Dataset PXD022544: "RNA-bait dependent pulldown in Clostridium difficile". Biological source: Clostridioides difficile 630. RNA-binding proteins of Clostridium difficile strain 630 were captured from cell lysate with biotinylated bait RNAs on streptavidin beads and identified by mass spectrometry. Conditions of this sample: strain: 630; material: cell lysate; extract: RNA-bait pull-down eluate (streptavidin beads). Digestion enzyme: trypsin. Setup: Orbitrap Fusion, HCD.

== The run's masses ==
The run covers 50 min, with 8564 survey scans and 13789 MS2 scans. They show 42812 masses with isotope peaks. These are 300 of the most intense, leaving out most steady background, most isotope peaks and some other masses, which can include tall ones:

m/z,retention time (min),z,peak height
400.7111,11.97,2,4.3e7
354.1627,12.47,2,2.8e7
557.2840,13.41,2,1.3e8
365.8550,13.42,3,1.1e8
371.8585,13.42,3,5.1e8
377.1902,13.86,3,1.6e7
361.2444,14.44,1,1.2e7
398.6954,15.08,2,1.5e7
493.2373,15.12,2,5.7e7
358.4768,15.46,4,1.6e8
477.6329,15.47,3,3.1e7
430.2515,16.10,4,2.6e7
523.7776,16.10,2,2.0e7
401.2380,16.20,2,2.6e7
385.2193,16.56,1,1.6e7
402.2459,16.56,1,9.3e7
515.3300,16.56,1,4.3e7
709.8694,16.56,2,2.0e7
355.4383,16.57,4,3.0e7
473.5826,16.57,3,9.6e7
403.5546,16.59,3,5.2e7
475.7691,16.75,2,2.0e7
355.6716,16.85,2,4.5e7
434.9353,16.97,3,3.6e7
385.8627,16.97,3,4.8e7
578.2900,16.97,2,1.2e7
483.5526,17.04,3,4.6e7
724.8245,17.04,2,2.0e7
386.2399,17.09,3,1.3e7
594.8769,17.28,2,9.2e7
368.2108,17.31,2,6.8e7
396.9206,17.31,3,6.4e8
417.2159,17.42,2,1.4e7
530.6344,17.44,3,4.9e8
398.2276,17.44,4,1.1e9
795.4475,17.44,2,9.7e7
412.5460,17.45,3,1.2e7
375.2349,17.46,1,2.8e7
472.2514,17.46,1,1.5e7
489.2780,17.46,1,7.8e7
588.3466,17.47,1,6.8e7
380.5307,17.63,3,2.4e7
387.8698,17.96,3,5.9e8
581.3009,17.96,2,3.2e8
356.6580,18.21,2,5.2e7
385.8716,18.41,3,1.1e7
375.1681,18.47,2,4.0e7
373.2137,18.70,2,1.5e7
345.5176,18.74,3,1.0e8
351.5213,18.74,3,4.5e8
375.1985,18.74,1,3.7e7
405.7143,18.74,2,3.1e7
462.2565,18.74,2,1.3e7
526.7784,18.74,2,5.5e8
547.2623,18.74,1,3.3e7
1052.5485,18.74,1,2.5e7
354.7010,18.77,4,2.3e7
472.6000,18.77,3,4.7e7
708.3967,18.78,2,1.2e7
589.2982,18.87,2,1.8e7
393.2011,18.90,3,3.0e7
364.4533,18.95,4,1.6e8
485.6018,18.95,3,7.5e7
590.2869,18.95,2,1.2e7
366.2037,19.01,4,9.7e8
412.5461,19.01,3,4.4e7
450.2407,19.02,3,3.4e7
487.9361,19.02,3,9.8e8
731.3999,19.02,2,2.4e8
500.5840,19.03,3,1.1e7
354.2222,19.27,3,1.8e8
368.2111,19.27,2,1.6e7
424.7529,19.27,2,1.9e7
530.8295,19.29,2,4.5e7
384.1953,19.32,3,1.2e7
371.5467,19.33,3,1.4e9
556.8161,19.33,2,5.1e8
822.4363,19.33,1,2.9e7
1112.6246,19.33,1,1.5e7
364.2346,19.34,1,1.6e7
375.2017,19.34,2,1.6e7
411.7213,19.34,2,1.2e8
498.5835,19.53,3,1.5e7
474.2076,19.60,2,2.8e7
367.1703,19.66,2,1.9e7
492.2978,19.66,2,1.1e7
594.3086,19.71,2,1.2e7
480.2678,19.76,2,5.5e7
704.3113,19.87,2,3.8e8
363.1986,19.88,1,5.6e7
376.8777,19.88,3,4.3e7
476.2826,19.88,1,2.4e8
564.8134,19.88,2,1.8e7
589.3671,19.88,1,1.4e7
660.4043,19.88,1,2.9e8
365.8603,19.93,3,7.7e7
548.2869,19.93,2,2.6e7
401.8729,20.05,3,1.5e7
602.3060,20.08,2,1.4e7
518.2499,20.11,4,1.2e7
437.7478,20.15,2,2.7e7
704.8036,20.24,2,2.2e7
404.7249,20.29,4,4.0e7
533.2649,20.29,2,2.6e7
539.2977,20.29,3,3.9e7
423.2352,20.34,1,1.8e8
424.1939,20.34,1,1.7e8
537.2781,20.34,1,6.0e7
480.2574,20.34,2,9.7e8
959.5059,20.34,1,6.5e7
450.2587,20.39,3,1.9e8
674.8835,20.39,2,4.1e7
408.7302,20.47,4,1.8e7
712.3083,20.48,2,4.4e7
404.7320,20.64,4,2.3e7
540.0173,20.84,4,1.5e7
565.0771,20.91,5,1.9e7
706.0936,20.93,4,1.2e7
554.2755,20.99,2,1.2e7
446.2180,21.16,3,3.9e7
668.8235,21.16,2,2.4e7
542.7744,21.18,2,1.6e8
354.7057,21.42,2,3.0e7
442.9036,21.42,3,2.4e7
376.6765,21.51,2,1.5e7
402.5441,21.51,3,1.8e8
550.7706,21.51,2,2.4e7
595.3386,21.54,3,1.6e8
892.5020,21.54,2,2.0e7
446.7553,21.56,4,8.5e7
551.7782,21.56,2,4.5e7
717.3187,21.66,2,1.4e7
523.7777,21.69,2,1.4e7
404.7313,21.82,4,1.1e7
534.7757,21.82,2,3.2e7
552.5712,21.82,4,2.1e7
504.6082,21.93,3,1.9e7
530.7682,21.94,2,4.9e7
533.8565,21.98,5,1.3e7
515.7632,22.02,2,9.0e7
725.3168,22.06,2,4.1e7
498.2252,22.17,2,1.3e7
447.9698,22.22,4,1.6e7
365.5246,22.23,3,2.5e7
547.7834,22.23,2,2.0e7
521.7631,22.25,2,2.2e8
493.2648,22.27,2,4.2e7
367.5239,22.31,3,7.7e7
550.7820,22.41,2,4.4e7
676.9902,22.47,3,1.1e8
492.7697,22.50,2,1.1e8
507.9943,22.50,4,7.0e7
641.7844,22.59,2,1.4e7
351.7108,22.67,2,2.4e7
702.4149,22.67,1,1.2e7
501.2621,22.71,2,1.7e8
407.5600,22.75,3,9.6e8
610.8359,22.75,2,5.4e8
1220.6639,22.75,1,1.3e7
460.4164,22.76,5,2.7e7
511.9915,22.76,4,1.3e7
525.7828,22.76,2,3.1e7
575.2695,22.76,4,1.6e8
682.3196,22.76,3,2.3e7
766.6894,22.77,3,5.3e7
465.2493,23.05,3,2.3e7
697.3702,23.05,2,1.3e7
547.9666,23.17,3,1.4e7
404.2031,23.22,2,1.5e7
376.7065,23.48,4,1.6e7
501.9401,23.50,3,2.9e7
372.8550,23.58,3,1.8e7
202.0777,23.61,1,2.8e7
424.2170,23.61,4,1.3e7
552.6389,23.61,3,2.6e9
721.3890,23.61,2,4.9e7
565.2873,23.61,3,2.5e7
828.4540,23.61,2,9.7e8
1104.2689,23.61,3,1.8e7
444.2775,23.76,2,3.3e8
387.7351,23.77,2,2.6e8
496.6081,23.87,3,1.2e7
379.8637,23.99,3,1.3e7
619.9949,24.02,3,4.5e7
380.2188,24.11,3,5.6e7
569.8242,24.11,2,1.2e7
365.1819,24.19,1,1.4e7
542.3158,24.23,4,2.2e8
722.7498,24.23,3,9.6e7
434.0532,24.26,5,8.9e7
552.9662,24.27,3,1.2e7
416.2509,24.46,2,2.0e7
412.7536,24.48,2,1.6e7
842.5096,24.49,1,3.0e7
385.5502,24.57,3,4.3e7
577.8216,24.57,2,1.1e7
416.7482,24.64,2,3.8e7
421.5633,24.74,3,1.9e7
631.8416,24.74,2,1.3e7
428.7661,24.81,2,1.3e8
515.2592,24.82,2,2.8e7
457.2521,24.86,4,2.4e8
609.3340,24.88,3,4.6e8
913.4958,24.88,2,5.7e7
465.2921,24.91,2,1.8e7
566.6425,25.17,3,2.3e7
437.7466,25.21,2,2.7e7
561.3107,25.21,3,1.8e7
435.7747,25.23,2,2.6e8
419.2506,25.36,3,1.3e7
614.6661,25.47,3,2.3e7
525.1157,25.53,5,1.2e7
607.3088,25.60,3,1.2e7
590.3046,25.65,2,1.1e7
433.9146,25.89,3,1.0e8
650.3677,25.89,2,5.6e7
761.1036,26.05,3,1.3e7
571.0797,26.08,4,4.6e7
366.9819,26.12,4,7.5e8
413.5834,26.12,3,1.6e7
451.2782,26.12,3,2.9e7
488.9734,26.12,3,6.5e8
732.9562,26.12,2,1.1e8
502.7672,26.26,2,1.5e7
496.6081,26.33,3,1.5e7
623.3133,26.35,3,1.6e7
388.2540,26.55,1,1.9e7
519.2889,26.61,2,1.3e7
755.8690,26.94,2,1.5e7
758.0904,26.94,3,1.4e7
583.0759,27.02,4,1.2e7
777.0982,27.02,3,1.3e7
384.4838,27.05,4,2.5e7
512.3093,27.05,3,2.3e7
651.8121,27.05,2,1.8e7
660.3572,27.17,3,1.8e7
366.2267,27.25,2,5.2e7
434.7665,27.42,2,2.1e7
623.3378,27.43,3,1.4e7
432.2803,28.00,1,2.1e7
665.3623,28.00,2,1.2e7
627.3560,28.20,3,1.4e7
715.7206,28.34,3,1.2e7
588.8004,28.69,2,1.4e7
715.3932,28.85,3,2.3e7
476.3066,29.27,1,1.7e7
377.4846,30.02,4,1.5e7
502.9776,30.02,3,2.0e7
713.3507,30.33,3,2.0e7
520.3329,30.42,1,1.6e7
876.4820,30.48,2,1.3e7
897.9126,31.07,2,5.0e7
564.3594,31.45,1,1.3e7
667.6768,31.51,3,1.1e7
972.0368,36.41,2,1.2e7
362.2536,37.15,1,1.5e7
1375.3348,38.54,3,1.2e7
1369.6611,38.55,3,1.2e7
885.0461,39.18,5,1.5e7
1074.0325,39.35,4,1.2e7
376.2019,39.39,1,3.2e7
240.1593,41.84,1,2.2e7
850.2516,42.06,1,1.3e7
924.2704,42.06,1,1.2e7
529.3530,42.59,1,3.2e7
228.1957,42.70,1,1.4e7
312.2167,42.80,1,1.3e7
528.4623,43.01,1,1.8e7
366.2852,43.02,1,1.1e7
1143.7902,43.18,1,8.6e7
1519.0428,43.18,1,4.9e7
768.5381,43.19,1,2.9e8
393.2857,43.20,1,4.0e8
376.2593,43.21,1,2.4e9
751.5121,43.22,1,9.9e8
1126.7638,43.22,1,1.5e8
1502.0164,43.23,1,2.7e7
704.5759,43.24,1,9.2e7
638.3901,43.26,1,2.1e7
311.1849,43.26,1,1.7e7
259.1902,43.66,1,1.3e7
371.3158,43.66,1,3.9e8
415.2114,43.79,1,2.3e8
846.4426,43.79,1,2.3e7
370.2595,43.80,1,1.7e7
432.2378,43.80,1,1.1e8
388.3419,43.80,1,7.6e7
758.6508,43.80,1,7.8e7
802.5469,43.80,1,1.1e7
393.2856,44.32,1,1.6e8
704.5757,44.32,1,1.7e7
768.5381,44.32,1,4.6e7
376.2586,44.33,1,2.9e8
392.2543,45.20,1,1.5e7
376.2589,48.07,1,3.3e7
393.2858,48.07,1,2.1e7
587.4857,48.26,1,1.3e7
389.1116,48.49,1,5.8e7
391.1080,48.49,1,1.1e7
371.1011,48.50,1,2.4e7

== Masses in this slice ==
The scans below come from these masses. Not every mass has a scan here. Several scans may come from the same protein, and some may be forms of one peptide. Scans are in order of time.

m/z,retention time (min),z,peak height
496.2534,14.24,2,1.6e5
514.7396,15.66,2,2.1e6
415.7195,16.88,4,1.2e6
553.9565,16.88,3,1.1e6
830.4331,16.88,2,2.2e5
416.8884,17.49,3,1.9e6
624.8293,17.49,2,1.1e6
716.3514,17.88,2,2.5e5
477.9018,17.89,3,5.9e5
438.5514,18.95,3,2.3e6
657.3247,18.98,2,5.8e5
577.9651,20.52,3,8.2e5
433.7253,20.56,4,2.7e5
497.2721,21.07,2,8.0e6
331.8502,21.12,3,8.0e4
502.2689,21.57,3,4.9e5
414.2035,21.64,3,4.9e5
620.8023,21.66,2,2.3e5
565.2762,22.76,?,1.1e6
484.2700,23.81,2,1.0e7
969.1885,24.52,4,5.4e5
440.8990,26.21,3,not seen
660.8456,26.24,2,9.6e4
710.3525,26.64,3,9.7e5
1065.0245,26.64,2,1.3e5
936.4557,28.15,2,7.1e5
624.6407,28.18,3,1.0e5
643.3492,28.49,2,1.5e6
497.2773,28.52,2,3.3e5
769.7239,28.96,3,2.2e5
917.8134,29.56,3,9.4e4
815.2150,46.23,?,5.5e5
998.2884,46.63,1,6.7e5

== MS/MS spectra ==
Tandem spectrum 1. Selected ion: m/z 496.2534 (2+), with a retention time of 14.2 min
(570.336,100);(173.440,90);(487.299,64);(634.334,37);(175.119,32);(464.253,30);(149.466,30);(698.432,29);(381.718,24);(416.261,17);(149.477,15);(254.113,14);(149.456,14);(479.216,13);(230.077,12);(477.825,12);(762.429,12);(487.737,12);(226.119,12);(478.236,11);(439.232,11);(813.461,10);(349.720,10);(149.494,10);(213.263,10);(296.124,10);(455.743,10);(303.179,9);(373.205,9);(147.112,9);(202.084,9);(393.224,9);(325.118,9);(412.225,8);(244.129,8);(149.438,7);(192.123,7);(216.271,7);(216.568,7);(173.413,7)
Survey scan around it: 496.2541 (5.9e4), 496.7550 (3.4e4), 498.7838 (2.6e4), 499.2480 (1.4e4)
Top hit: NDKM[Oxidation]ALQR, 99%
Peak annotations:
y1+ +R	175.119
y2+ +Q	303.179
y3+ +L	416.261
y4+ +A	487.299
y5+ +M[Oxidation]	634.334
y6+ +K	762.429
y6++	381.718
y7++ +D	439.232
b2+ +ND	230.077
y5-CH4SO+	570.336
y6-CH4SO+	698.432
y6-CH4SO++	349.720
y6-NH3++	373.205
y7-CH4SO+	813.461
a2+	202.084
precursor-CH4SO++	464.253
precursor-NH3++	487.737

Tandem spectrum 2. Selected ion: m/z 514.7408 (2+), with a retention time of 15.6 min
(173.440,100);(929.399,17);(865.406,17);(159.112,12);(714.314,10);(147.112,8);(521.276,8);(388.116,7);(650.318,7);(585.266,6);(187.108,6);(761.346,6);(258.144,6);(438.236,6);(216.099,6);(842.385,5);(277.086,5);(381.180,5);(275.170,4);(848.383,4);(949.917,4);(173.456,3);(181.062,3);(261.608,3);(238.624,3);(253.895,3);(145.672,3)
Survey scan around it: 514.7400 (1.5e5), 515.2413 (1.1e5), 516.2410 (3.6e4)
Top hit: VSQEM[Oxidation]YQK, 99%
Peak annotations:
y1+ +K	147.112
y2+ +Q	275.170
y3+ +Y	438.236
y4+ +M[Oxidation]	585.266
y5+ +E	714.314
y6+ +Q	842.385
y7+ +S	929.399
b2+ +VS	187.108
y2-NH3+	258.144
y5-CH4SO+	650.318
y7-CH4SO+	865.406
a2+	159.112

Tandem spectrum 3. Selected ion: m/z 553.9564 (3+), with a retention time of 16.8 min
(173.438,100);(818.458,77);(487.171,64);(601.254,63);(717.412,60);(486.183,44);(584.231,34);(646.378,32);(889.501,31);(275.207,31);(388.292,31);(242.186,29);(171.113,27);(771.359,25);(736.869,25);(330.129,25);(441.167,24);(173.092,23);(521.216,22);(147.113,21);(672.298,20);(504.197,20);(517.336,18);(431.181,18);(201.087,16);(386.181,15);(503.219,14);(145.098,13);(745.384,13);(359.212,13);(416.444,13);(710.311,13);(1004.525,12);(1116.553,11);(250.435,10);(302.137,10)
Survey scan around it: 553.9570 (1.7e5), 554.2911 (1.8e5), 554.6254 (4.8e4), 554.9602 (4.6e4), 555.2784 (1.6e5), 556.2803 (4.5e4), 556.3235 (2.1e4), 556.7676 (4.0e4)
Top hit: AVKDNQDATAEELKK, 99%
Peak annotations:
y1+ +K	147.113
y2+ +K	275.207
y3+ +L	388.292
y4+ +E	517.336
y5+ +E	646.378
y6+ +A	717.412
y6++	359.212
y7+ +T	818.458
y8+ +A	889.501
y9+ +D	1004.525
y13++	745.384
b2+ +AV	171.113
b7+	771.359
b7++	386.181
y13-NH3++	736.869
AT-CO internal	145.098
AT internal	173.092
AE internal	201.087
LK internal	242.186
TAE internal	302.137
AEE internal	330.129

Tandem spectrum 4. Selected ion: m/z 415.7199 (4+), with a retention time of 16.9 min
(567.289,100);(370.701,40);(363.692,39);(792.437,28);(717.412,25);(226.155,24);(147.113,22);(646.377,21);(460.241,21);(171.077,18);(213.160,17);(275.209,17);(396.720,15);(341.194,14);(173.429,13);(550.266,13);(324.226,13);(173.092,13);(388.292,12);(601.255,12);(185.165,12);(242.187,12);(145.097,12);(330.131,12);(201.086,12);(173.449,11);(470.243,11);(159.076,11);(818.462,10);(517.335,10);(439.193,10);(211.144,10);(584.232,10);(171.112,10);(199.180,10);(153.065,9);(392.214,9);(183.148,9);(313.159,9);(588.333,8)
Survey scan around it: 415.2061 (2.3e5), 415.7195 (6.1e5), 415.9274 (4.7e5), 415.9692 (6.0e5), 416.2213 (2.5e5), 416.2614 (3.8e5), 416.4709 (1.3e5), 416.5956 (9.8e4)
Same neutral mass as scan 3, at another charge and at about the same time. Shared peaks include scan 3's b2+, y1+, y2+, y3+, y4+, y5+, y6+ and y7+.
Top hit: AVKDNQDATAEELKK, 99%
Peak annotations:
y1+ +K	147.113
y2+ +K	275.209
y3+ +L	388.292
y4+ +E	517.335
y5+ +E	646.377
y6+ +A	717.412
y7+ +T	818.462
b2+ +AV	171.112

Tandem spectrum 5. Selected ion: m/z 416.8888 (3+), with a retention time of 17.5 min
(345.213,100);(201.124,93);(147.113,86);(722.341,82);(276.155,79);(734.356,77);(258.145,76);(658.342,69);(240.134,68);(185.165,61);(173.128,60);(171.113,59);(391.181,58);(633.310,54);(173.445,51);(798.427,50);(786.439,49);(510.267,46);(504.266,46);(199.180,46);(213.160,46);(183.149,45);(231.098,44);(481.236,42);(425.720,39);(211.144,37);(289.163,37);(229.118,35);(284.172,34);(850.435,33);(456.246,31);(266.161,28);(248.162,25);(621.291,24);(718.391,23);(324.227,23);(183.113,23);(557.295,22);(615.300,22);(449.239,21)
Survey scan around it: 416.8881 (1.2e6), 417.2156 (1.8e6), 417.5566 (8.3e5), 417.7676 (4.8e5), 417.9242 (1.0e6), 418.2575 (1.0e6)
Top hit: GLVEKTM[Oxidation]EPTK, 99%
Peak annotations:
y1+ +K	147.113
y2+ +T	248.162
y3+ +P	345.213
y5+ +M[Oxidation]E	621.291
y6+ +T	722.341
y7+ +K	850.435
y7++	425.720
b2+ +GL	171.113
y4-H2O+	456.246
y4-NH3++	229.118
y5-CH4SO+	557.295
y6-CH4SO+	658.342
y7-CH4SO+	786.439
y8-H2O++	481.236

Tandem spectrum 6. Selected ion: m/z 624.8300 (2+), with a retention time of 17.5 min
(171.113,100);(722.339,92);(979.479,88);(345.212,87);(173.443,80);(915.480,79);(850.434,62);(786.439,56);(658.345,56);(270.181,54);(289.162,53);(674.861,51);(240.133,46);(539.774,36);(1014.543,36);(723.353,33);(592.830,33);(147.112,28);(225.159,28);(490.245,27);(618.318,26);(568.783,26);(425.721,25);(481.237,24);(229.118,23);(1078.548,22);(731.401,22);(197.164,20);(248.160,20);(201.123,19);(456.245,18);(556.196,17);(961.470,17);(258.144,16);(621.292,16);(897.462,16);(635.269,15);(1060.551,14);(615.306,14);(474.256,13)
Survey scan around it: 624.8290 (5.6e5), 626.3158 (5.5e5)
The same neutral mass as scan 5, at another charge and at about the same time. Recurring here: scan 5's b2+, y1+, y2+, y3+, y5+, y6+, y7+ and y7++.
Top hit: GLVEKTM[Oxidation]EPTK, 99%
Peak annotations:
y1+ +K	147.112
y2+ +T	248.160
y3+ +P	345.212
y4+ +E	474.256
y5+ +M[Oxidation]	621.292
y6+ +T	722.339
y7+ +K	850.434
y7++	425.721
y8+ +E	979.479
y8++	490.245
y9+ +V	1078.548
y9++	539.774
b2+ +GL	171.113
b3+ +V	270.181
y4-H2O+	456.245
y6-CH4SO+	658.345
y7-CH4SO+	786.439
y8-CH4SO+	915.480
y8-H2O+	961.470
y8-H2O++	481.237
y9-CH4SO+	1014.543
precursor-CH4SO++	592.830
VE-CO internal	201.123
VE internal	229.118
EK-H2O internal	240.133
EK internal	258.144

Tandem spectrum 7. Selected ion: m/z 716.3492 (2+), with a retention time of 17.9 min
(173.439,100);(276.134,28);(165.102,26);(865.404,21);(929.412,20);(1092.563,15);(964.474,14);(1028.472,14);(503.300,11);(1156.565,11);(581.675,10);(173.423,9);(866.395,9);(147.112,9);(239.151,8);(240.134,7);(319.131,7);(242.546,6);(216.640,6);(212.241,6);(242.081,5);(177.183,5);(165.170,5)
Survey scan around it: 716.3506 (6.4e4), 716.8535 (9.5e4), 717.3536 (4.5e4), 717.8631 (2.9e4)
Top hit: FQKVSQEM[Oxidation]YQK, 90%
Peak annotations:
y1+ +K	147.112
y7+	929.412
y8+ +V	1028.472
y9+ +K	1156.565
b2+ +FQ	276.134
b4+ +KV	503.300
y7-CH4SO+	865.404
y8-CH4SO+	964.474
y9-CH4SO+	1092.563

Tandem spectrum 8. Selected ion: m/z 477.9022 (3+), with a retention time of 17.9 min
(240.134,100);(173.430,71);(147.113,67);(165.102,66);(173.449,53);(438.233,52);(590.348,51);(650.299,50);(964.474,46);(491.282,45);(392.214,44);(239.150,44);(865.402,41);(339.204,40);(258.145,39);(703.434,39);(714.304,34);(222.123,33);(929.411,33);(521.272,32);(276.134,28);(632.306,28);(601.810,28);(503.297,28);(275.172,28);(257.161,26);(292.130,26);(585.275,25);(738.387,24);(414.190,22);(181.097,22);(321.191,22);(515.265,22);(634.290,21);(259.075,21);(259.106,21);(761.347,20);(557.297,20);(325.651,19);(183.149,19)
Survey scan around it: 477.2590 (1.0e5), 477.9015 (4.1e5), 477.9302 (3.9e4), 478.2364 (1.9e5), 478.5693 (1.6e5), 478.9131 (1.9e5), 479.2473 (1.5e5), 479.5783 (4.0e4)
Same neutral mass as scan 7, at another charge and at about the same time. Shared peaks include scan 7's b2+, b4+, y1+ and y7+.
Top hit: FQKVSQEM[Oxidation]YQK, 99%
Peak annotations:
y1+ +K	147.113
y2+ +Q	275.172
y3+ +Y	438.233
y4+ +M[Oxidation]	585.275
y5+ +E	714.304
y7+ +SQ	929.411
b2+ +FQ	276.134
b4+ +KV	503.297
y2-H2O+	257.161
y2-NH3+	258.145
y4-CH4SO+	521.272
y7-CH4SO+	865.402
y8-CH4SO+	964.474
b2-NH3+	259.106
b10-H2O++	634.290

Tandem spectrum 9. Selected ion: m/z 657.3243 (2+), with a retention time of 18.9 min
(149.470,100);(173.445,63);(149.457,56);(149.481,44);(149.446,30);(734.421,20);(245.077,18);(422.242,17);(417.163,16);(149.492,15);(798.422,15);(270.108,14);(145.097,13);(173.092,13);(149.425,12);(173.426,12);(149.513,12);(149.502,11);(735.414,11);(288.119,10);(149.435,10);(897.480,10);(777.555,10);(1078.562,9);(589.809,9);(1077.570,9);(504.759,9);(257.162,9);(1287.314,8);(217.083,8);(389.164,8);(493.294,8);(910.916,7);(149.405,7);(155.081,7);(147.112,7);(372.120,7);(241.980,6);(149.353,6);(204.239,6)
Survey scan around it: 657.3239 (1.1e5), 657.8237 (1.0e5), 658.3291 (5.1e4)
Top hit: ATDEVM[Oxidation]TKFQK, 99%
Peak annotations:
y1+ +K	147.112
y3+ +FQ	422.242
y6+ +M[Oxidation]TK	798.422
y7+ +V	897.480
b2+ +AT	173.092
b3+ +D	288.119
b4+ +E	417.163
y2-H2O+	257.162
y6-CH4SO+	734.421
y8-H2O++	504.759
b2-H2O+	155.081
b3-H2O+	270.108
a2+	145.097

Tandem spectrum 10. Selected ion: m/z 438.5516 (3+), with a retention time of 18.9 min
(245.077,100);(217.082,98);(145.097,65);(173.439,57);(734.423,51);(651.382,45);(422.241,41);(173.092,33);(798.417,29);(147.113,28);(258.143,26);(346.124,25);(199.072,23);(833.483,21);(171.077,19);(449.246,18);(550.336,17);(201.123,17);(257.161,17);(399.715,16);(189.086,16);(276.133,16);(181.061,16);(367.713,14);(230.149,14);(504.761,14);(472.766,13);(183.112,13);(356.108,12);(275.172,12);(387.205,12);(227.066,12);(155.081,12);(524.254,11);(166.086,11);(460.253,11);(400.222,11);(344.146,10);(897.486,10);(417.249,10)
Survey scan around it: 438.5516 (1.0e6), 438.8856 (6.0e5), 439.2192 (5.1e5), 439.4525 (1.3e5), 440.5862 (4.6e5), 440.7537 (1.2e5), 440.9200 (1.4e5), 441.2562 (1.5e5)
Same neutral mass as scan 9, at another charge and at about the same time. The peaks in common include scan 9's b2+, y1+, y3+, y6+ and y7+.
Top hit: ATDEVM[Oxidation]TKFQK, 99%
Peak annotations:
y1+ +K	147.113
y2+ +Q	275.172
y3+ +F	422.241
y4+ +K	550.336
y5+ +T	651.382
y6+ +M[Oxidation]	798.417
y6++	399.715
y7+ +V	897.486
y7++	449.246
b2+ +AT	173.092
y2-H2O+	257.161
y2-NH3+	258.143
y6-CH4SO+	734.423
y6-CH4SO++	367.713
y7-CH4SO+	833.483
y7-CH4SO++	417.249
y8-H2O++	504.761
b2-H2O+	155.081
a2+	145.097
DEV internal	344.146
TDE internal	346.124
M[Oxidation]TKF internal	524.254

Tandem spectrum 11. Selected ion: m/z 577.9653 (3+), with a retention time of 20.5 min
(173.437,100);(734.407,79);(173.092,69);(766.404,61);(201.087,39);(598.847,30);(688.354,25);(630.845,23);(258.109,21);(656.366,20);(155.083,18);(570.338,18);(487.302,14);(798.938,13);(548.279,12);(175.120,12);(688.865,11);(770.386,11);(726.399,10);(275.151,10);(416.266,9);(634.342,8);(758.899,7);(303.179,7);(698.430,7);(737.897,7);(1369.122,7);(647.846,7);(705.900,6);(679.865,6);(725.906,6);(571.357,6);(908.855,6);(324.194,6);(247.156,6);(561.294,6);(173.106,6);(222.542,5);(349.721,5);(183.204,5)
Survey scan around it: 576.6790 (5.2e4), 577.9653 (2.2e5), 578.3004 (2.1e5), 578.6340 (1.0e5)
Compared with scan 1, this peptide measures about 740.38 Da heavier. Recurring here: that scan's y1+, y2+, y3+, y4+ and y5+.
Top hit: AEGVDLRNDKM[Oxidation]ALQR, 99%
Peak annotations:
y1+ +R	175.120
y2+ +Q	303.179
y3+ +L	416.266
y4+ +A	487.302
y5+ +M[Oxidation]	634.342
y10++	630.845
y11++ +D	688.354
y12++ +V	737.897
y13++ +G	766.404
b2+ +AE	201.087
b3+ +G	258.109
y5-CH4SO+	570.338
y6-CH4SO+	698.430
y10-CH4SO++	598.847
y11-CH4SO++	656.366
y12-CH4SO++	705.900
y13-CH4SO++	734.407
b14-H2O++	770.386
a2+	173.092

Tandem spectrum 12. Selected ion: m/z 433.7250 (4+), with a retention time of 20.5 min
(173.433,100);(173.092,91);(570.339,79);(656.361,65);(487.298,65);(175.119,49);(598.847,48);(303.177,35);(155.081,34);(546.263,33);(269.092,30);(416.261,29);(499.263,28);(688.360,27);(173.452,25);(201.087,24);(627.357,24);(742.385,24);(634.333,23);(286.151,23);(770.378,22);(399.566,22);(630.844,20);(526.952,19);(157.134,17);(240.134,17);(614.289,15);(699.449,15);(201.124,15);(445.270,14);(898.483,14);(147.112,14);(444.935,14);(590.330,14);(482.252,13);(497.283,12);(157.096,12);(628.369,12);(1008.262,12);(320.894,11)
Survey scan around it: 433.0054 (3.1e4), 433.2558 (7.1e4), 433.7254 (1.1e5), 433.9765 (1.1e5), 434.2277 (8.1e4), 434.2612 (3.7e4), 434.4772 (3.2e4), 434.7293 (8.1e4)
The same neutral mass as scan 11, at another charge and at about the same time. Shared peaks include scan 11's b2+, y1+, y2+, y3+, y4+, y5+, y10++ and y11++.
Top hit: AEGVDLRNDKM[Oxidation]ALQR, 99%
Peak annotations:
y1+ +R	175.119
y2+ +Q	303.177
y3+ +L	416.261
y4+ +A	487.298
y5+ +M[Oxidation]	634.333
y10++	630.844
y11++ +D	688.360
b2+ +AE	201.087
y2-NH3+	286.151
y5-CH4SO+	570.339
y10-CH4SO++	598.847
y11-CH4SO++	656.361
b11-H2O++	614.289
b14-H2O++	770.378
a2+	173.092
DLRN internal	499.263

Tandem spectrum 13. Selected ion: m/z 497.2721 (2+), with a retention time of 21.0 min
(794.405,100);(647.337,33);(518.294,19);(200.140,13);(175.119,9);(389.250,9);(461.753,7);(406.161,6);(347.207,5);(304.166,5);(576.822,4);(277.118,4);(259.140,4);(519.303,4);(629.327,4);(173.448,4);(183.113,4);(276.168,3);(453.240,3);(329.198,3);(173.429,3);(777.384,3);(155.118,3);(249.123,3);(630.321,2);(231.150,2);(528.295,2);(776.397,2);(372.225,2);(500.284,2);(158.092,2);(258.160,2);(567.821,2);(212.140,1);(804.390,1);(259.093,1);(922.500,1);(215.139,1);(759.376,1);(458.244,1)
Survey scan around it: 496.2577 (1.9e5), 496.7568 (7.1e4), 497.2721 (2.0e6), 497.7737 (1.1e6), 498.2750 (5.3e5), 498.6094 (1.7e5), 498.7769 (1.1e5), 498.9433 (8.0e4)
Top hit: AKFEELTR, 99%
Peak annotations:
y1+ +R	175.119
y2+ +T	276.168
y3+ +L	389.250
y4+ +E	518.294
y5+ +E	647.337
y6+ +F	794.405
y7+ +K	922.500
y7++	461.753
b2+ +AK	200.140
b3+ +F	347.207
y1-NH3+	158.092
y2-NH3+	259.140
y3-NH3+	372.225
y4-H2O+	500.284
y5-H2O+	629.327
y6-H2O+	776.397
y6-NH3+	777.384
y7-NH3++	453.240
b2-NH3+	183.113
b3-H2O+	329.198
b4-H2O+	458.244
LT internal	215.139
FE-CO internal	249.123
EE internal	259.093
FE internal	277.118
FEE internal	406.161

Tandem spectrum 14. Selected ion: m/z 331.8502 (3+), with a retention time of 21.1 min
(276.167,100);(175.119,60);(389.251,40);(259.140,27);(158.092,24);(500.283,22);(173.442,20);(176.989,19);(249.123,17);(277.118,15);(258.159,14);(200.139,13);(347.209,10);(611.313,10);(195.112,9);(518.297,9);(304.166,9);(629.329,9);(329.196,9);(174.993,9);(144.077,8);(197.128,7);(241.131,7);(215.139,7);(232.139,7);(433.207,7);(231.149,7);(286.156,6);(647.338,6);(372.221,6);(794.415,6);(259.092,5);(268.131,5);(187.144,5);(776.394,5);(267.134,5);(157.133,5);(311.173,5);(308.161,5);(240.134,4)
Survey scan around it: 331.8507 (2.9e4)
The same neutral mass as scan 13, at another charge and at about the same time. Recurring here: scan 13's b2+, b3+, y1+, y2+, y3+, y4+, y5+ and y6+.
Top hit: AKFEELTR, 99%
Peak annotations:
y1+ +R	175.119
y2+ +T	276.167
y3+ +L	389.251
y4+ +E	518.297
y5+ +E	647.338
y6+ +F	794.415
b2+ +AK	200.139
b3+ +F	347.209
y1-NH3+	158.092
y2-H2O+	258.159
y2-NH3+	259.140
y3-NH3+	372.221
y4-H2O+	500.283
y5-H2O+	629.329
y6-H2O+	776.394
b3-H2O+	329.196
LT-CO internal	187.144
LT-H2O internal	197.128
LT internal	215.139
FE-CO internal	249.123
EE internal	259.092
FE internal	277.118

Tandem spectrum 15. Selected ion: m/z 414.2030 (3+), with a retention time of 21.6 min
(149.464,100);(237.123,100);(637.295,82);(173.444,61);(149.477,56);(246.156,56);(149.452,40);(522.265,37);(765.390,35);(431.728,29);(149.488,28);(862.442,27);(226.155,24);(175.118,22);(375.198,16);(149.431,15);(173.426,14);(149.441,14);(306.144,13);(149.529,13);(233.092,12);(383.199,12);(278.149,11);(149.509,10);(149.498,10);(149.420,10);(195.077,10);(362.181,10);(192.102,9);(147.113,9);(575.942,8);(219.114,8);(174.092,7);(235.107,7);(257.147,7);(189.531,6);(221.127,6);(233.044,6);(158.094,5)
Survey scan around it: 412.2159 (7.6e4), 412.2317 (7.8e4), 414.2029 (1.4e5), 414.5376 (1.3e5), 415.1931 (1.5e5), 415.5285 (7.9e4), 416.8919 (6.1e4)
Top hit: TYNPKDFEAR, 99%
Peak annotations:
y1+ +R	175.118
y2+ +A	246.156
y3+ +E	375.198
y4+ +F	522.265
y5+ +D	637.295
y6+ +K	765.390
y6++	383.199
y7+ +P	862.442
y7++	431.728
y1-NH3+	158.094
a2+	237.123
PK internal	226.155

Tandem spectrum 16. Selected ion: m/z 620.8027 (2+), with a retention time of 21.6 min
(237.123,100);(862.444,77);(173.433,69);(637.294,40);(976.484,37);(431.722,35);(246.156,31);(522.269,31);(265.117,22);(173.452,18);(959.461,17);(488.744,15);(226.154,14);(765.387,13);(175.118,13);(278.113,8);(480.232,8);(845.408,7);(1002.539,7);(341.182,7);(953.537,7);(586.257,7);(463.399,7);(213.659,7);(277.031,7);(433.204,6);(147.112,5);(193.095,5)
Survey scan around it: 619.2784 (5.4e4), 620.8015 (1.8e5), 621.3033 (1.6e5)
Same neutral mass as scan 15, in a different charge state and at about the same time. The peaks in common include that scan's y1+, y2+, y4+, y5+, y6+, y7+ and y7++.
Top hit: TYNPKDFEAR, 99%
Peak annotations:
y1+ +R	175.118
y2+ +A	246.156
y4+ +FE	522.269
y5+ +D	637.294
y6+ +K	765.387
y7+ +P	862.444
y7++	431.722
y8+ +N	976.484
y8++	488.744
b2+ +TY	265.117
y7-NH3+	845.408
y8-NH3+	959.461
y8-NH3++	480.232
a2+	237.123
PK internal	226.154
YN internal	278.113
PKD internal	341.182

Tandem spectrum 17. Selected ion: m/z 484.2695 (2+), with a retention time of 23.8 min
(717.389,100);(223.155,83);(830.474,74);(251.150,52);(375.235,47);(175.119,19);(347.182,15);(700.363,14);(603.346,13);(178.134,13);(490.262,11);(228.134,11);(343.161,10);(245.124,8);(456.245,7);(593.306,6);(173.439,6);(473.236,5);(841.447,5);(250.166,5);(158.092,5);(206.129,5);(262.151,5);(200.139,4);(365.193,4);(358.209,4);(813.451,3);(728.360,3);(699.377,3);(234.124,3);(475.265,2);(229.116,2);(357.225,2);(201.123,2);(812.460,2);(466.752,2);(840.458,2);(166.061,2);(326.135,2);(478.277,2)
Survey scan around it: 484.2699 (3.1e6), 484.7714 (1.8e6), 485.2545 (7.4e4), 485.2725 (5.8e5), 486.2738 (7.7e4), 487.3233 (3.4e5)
Top hit: HLNIDLSR, 99%
Peak annotations:
y1+ +R	175.119
y2+ +S	262.151
y3+ +L	375.235
y4+ +D	490.262
y5+ +I	603.346
y6+ +N	717.389
y7+ +L	830.474
b2+ +HL	251.150
b3+ +N	365.193
b4+ +I	478.277
b5+ +D	593.306
y1-NH3+	158.092
y2-NH3+	245.124
y3-H2O+	357.225
y3-NH3+	358.209
y4-NH3+	473.236
y6-H2O+	699.377
y6-NH3+	700.363
y7-H2O+	812.460
y7-NH3+	813.451
b3-H2O+	347.182
a2+	223.155
precursor-H2O++	475.265
LN-CO internal	200.139
LS internal	201.123
LN internal	228.134
ID internal	229.116
NID internal	343.161
LNID internal	456.245

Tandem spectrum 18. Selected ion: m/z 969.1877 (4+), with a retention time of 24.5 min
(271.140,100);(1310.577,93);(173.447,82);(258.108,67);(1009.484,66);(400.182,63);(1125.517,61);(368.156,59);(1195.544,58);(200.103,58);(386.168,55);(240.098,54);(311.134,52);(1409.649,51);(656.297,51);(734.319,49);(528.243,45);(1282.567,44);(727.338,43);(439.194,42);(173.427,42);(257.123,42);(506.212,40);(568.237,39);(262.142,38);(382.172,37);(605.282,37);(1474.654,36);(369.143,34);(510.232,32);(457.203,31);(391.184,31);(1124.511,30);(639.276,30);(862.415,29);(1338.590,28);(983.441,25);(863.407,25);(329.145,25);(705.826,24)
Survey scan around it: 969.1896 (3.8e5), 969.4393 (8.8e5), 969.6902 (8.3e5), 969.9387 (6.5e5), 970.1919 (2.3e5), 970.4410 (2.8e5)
Top hit: AAQEQQAAQGAEQAQDNGPKDDNVVDADFKEVDEDK, 99%
Peak annotations:
y2+ +DK	262.142
y3+ +E	391.184
y4+ +D	506.212
y5+ +V	605.282
y6+ +E	734.319
y7+ +K	862.415
y8+ +F	1009.484
y9+ +D	1124.511
y10+ +A	1195.544
y11+ +D	1310.577
y12+ +V	1409.649
y27++	1474.654
b3+ +AAQ	271.140
b4+ +E	400.182
b5+ +Q	528.243
b6+ +Q	656.297
b7+ +A	727.338
b10+ +AQG	983.441
b25++	1282.567
b4-H2O+	382.172
b5-H2O+	510.232
b6-NH3+	639.276
AQ internal	200.103
QE-H2O internal	240.098
QQ internal	257.123
QE internal	258.108
AQE-H2O internal	311.134
AQE internal	329.145
QEQ-H2O internal	368.156
QEQ internal	386.168
AQEQ internal	457.203

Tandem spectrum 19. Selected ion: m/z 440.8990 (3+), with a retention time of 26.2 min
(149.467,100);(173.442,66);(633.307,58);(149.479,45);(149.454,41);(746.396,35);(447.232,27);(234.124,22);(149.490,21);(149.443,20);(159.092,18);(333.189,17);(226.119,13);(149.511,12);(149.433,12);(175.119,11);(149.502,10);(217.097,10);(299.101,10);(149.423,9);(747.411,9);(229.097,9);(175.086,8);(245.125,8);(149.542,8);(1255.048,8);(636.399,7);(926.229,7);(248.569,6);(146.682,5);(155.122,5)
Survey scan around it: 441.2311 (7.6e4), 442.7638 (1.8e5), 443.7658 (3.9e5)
Top hit: NFANKLWNASR, 99%
Peak annotations:
y1+ +R	175.119
y3+ +AS	333.189
y4+ +N	447.232
y5+ +W	633.307
y6+ +L	746.396
y2-NH3+	245.125
a2+	234.124
imm. W	159.092

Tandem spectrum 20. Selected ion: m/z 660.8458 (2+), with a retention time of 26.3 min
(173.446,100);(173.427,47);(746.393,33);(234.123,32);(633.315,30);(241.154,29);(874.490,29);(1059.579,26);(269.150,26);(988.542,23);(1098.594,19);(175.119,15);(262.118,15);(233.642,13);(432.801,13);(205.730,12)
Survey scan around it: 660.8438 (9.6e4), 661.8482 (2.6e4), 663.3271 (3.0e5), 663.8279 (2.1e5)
Same neutral mass as scan 19, in a different charge state and at about the same time. Recurring here: that scan's y1+, y5+ and y6+.
Top hit: NFANKLWNASR, 99%
Peak annotations:
y1+ +R	175.119
y5+	633.315
y6+ +L	746.393
y7+ +K	874.490
y8+ +N	988.542
y9+ +A	1059.579
b2+ +NF	262.118
a2+	234.123

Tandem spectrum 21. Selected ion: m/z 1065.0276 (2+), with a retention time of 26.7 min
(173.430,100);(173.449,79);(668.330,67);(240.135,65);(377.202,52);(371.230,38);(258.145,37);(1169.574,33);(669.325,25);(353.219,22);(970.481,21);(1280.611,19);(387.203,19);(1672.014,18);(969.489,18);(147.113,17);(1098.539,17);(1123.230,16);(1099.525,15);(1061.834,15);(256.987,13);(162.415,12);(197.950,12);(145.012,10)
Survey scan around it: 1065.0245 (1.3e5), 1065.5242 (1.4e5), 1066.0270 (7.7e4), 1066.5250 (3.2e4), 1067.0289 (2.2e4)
Top hit: EKIEAFNQAESTIYQTEK, 90%
Peak annotations:
y1+ +K	147.113
y3+ +TE	377.202
y5+ +YQ	668.330
y8+ +STI	969.489
y9+ +E	1098.539
y10+ +A	1169.574
b2+ +EK	258.145
b3+ +I	371.230
y11-NH3+	1280.611
b2-H2O+	240.135
b3-H2O+	353.219

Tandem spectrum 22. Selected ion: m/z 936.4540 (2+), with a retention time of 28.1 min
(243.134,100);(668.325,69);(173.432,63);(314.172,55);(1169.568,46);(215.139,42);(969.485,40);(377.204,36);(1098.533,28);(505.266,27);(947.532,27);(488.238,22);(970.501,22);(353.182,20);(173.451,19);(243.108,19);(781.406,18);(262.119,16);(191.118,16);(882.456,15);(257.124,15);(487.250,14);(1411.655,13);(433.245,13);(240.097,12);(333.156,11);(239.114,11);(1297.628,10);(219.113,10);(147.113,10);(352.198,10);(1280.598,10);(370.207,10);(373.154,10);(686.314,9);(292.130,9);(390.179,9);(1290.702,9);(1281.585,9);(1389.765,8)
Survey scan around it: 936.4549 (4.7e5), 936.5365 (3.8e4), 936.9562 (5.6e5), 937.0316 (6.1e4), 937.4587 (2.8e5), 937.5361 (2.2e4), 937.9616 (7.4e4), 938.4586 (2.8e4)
Against scan 21, this peptide measures about 257.15 Da lighter. Shared peaks include that scan's y1+, y3+, y5+, y8+, y9+ and y10+.
Top hit: IEAFNQAESTIYQTEK, 99%
Peak annotations:
y1+ +K	147.113
y3+ +TE	377.204
y4+ +Q	505.266
y5+ +Y	668.325
y6+ +I	781.406
y7+ +T	882.456
y8+ +S	969.485
y9+ +E	1098.533
y10+ +A	1169.568
y11+ +Q	1297.628
y12+ +N	1411.655
b2+ +IE	243.134
b3+ +A	314.172
y4-H2O+	487.250
y4-NH3+	488.238
y11-NH3+	1280.598
b6-NH3+	686.314
a2+	215.139
AF-CO internal	191.118
AF internal	219.113
NQ internal	243.108
FN internal	262.119
YQ internal	292.130
AFN internal	333.156
FNQ internal	390.179

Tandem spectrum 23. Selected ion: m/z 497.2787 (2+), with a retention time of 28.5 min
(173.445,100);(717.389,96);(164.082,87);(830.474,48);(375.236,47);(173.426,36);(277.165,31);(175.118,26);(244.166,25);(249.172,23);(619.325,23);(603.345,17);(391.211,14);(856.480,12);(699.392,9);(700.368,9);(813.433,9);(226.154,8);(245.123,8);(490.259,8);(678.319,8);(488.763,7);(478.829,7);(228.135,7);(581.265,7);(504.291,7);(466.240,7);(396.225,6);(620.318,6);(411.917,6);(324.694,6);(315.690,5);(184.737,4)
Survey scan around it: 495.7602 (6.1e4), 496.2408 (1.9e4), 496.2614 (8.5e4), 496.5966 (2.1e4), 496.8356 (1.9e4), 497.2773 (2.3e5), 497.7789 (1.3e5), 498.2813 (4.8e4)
Against scan 17, this peptide measures about 26.02 Da heavier. Recurring here: that scan's y1+, y3+, y4+, y5+, y6+ and y7+. Moved by the same mass: scan 17's b2+ to 277.165, b3+ to 391.211, b4+ to 504.291, b5+ to 619.325.
Top hit: [Delta:H(2)C(2)]-HLNIDLSR, 90%
Peak annotations:
y1+ +R	175.118
y3+ +LS	375.236
y4+ +D	490.259
y5+ +I	603.345
y6+ +N	717.389
y7+ +L	830.474
b1+ +[Delta:H(2)C(2)]-H	164.082
b2+ +L	277.165
b3+ +N	391.211
b4+ +I	504.291
b5+ +D	619.325
y2-NH3+	245.123
y6-NH3+	700.368
a2+	249.172
precursor-NH3++	488.763
LN internal	228.135

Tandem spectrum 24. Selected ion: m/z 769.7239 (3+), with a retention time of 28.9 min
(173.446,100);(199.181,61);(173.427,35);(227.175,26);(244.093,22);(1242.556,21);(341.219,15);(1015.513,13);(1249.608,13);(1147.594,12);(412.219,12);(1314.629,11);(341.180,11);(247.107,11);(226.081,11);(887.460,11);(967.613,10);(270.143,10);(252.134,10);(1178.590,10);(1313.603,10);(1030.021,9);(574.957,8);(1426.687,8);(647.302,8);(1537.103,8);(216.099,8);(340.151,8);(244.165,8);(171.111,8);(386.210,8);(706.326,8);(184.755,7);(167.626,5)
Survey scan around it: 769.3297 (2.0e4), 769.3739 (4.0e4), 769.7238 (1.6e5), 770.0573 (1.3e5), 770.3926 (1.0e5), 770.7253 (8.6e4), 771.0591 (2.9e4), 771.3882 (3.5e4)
Top hit: IINEPTAAALAYGM[Oxidation]DKLDQEK, 90%
Peak annotations:
y10+	1242.556
y11+ +A	1313.603
y12+ +L	1426.687
b2+ +II	227.175
b3+ +N	341.219
y11-CH4SO+	1249.608
a2+	199.181
PTA-H2O internal	252.134
PTA internal	270.143
PTAA internal	341.180
PTAAA internal	412.219

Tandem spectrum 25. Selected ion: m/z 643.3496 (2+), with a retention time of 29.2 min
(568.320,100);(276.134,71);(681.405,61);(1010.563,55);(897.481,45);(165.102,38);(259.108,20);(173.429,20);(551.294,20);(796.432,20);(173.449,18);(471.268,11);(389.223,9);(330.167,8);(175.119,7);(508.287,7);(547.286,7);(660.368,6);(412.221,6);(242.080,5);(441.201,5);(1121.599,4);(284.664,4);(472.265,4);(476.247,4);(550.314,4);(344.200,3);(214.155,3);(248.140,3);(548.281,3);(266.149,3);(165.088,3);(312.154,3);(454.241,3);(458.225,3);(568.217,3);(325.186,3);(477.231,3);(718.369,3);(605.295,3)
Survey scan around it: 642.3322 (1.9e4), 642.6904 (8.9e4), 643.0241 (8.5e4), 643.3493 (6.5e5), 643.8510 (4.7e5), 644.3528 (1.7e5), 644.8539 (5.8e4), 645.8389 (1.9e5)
Top hit: FQLTDIPPAQR, 99%
Peak annotations:
y1+ +R	175.119
y4+ +PAQ	471.268
y5+ +P	568.320
y5++	284.664
y6+ +I	681.405
y7+ +D	796.432
y8+ +T	897.481
y9+ +L	1010.563
b2+ +FQ	276.134
b3+ +L	389.223
b5+ +TD	605.295
y4-NH3+	454.241
y5-NH3+	551.294
y10-NH3+	1121.599
b2-NH3+	259.108
a2+	248.140
PPA internal	266.149
LTD-H2O internal	312.154
LTD internal	330.167
QLTD internal	458.225

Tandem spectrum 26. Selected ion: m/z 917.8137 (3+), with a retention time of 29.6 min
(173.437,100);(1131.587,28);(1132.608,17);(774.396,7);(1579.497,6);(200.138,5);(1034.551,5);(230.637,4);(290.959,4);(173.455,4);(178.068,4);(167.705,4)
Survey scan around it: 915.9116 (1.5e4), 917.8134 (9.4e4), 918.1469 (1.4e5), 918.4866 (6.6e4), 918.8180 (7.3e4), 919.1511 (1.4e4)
Top hit: AKKELSSTM[Oxidation]SSNINLPFITATAEGPK, 60%
Peak annotations:
y8+	774.396
y10+ +FI	1034.551
y11+ +P	1131.587
b2+ +AK	200.138

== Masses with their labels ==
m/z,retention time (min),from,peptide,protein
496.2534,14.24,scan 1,NDKM[Oxidation]ALQR,dnaK
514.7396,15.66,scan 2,VSQEM[Oxidation]YQK,dnaK
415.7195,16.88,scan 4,AVKDNQDATAEELKK,dnaK
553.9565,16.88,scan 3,AVKDNQDATAEELKK,dnaK
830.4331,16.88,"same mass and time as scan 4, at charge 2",AVKDNQDATAEELKK,dnaK
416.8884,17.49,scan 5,GLVEKTM[Oxidation]EPTK,dnaK
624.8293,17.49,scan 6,GLVEKTM[Oxidation]EPTK,dnaK
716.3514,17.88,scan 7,FQKVSQEM[Oxidation]YQK,dnaK
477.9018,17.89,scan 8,FQKVSQEM[Oxidation]YQK,dnaK
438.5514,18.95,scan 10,ATDEVM[Oxidation]TKFQK,dnaK
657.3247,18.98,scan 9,ATDEVM[Oxidation]TKFQK,dnaK
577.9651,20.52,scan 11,AEGVDLRNDKM[Oxidation]ALQR,dnaK
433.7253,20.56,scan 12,AEGVDLRNDKM[Oxidation]ALQR,dnaK
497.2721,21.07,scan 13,AKFEELTR,dnaK
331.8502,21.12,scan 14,AKFEELTR,dnaK
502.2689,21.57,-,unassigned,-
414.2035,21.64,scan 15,TYNPKDFEAR,valS
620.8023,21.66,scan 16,TYNPKDFEAR,valS
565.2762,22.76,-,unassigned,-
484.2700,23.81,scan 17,HLNIDLSR,dnaK
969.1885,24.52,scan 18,AAQEQQAAQGAEQAQDNGPKDDNVVDADFKEVDEDK,dnaK
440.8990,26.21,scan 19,NFANKLWNASR,valS
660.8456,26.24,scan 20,NFANKLWNASR,valS
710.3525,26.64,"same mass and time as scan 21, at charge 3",EKIEAFNQAESTIYQTEK,dnaK
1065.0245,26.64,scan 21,EKIEAFNQAESTIYQTEK,dnaK
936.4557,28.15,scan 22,IEAFNQAESTIYQTEK,dnaK
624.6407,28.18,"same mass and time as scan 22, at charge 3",IEAFNQAESTIYQTEK,dnaK
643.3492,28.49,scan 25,FQLTDIPPAQR,dnaK
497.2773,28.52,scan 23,[Delta:H(2)C(2)]-HLNIDLSR,dnaK
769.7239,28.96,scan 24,IINEPTAAALAYGM[Oxidation]DKLDQEK,dnaK
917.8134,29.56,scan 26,AKKELSSTM[Oxidation]SSNINLPFITATAEGPK (uncertain),"dnaK, if the peptide is right"
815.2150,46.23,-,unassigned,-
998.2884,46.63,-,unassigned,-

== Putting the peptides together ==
- Scans 1, 2, 3, 4, 5, 6, 7, 8, 9, 10, 11, 12, 13, 14, 17, 18, 21, 22, 23, 24 and 25: 14 peptides of Chaperone protein DnaK (dnaK, Q182E8). These scans cover residues 144-164, 219-233, 267-293, 429-439, 503-520 and 546-615 of its 615 residues. Scan 26 may belong here too.
- Scans 15, 16, 19 and 20: 2 peptides of Valine--tRNA ligase (valS, Q180A1). These scans cover residues 9-18 and 576-586 of its 888 residues.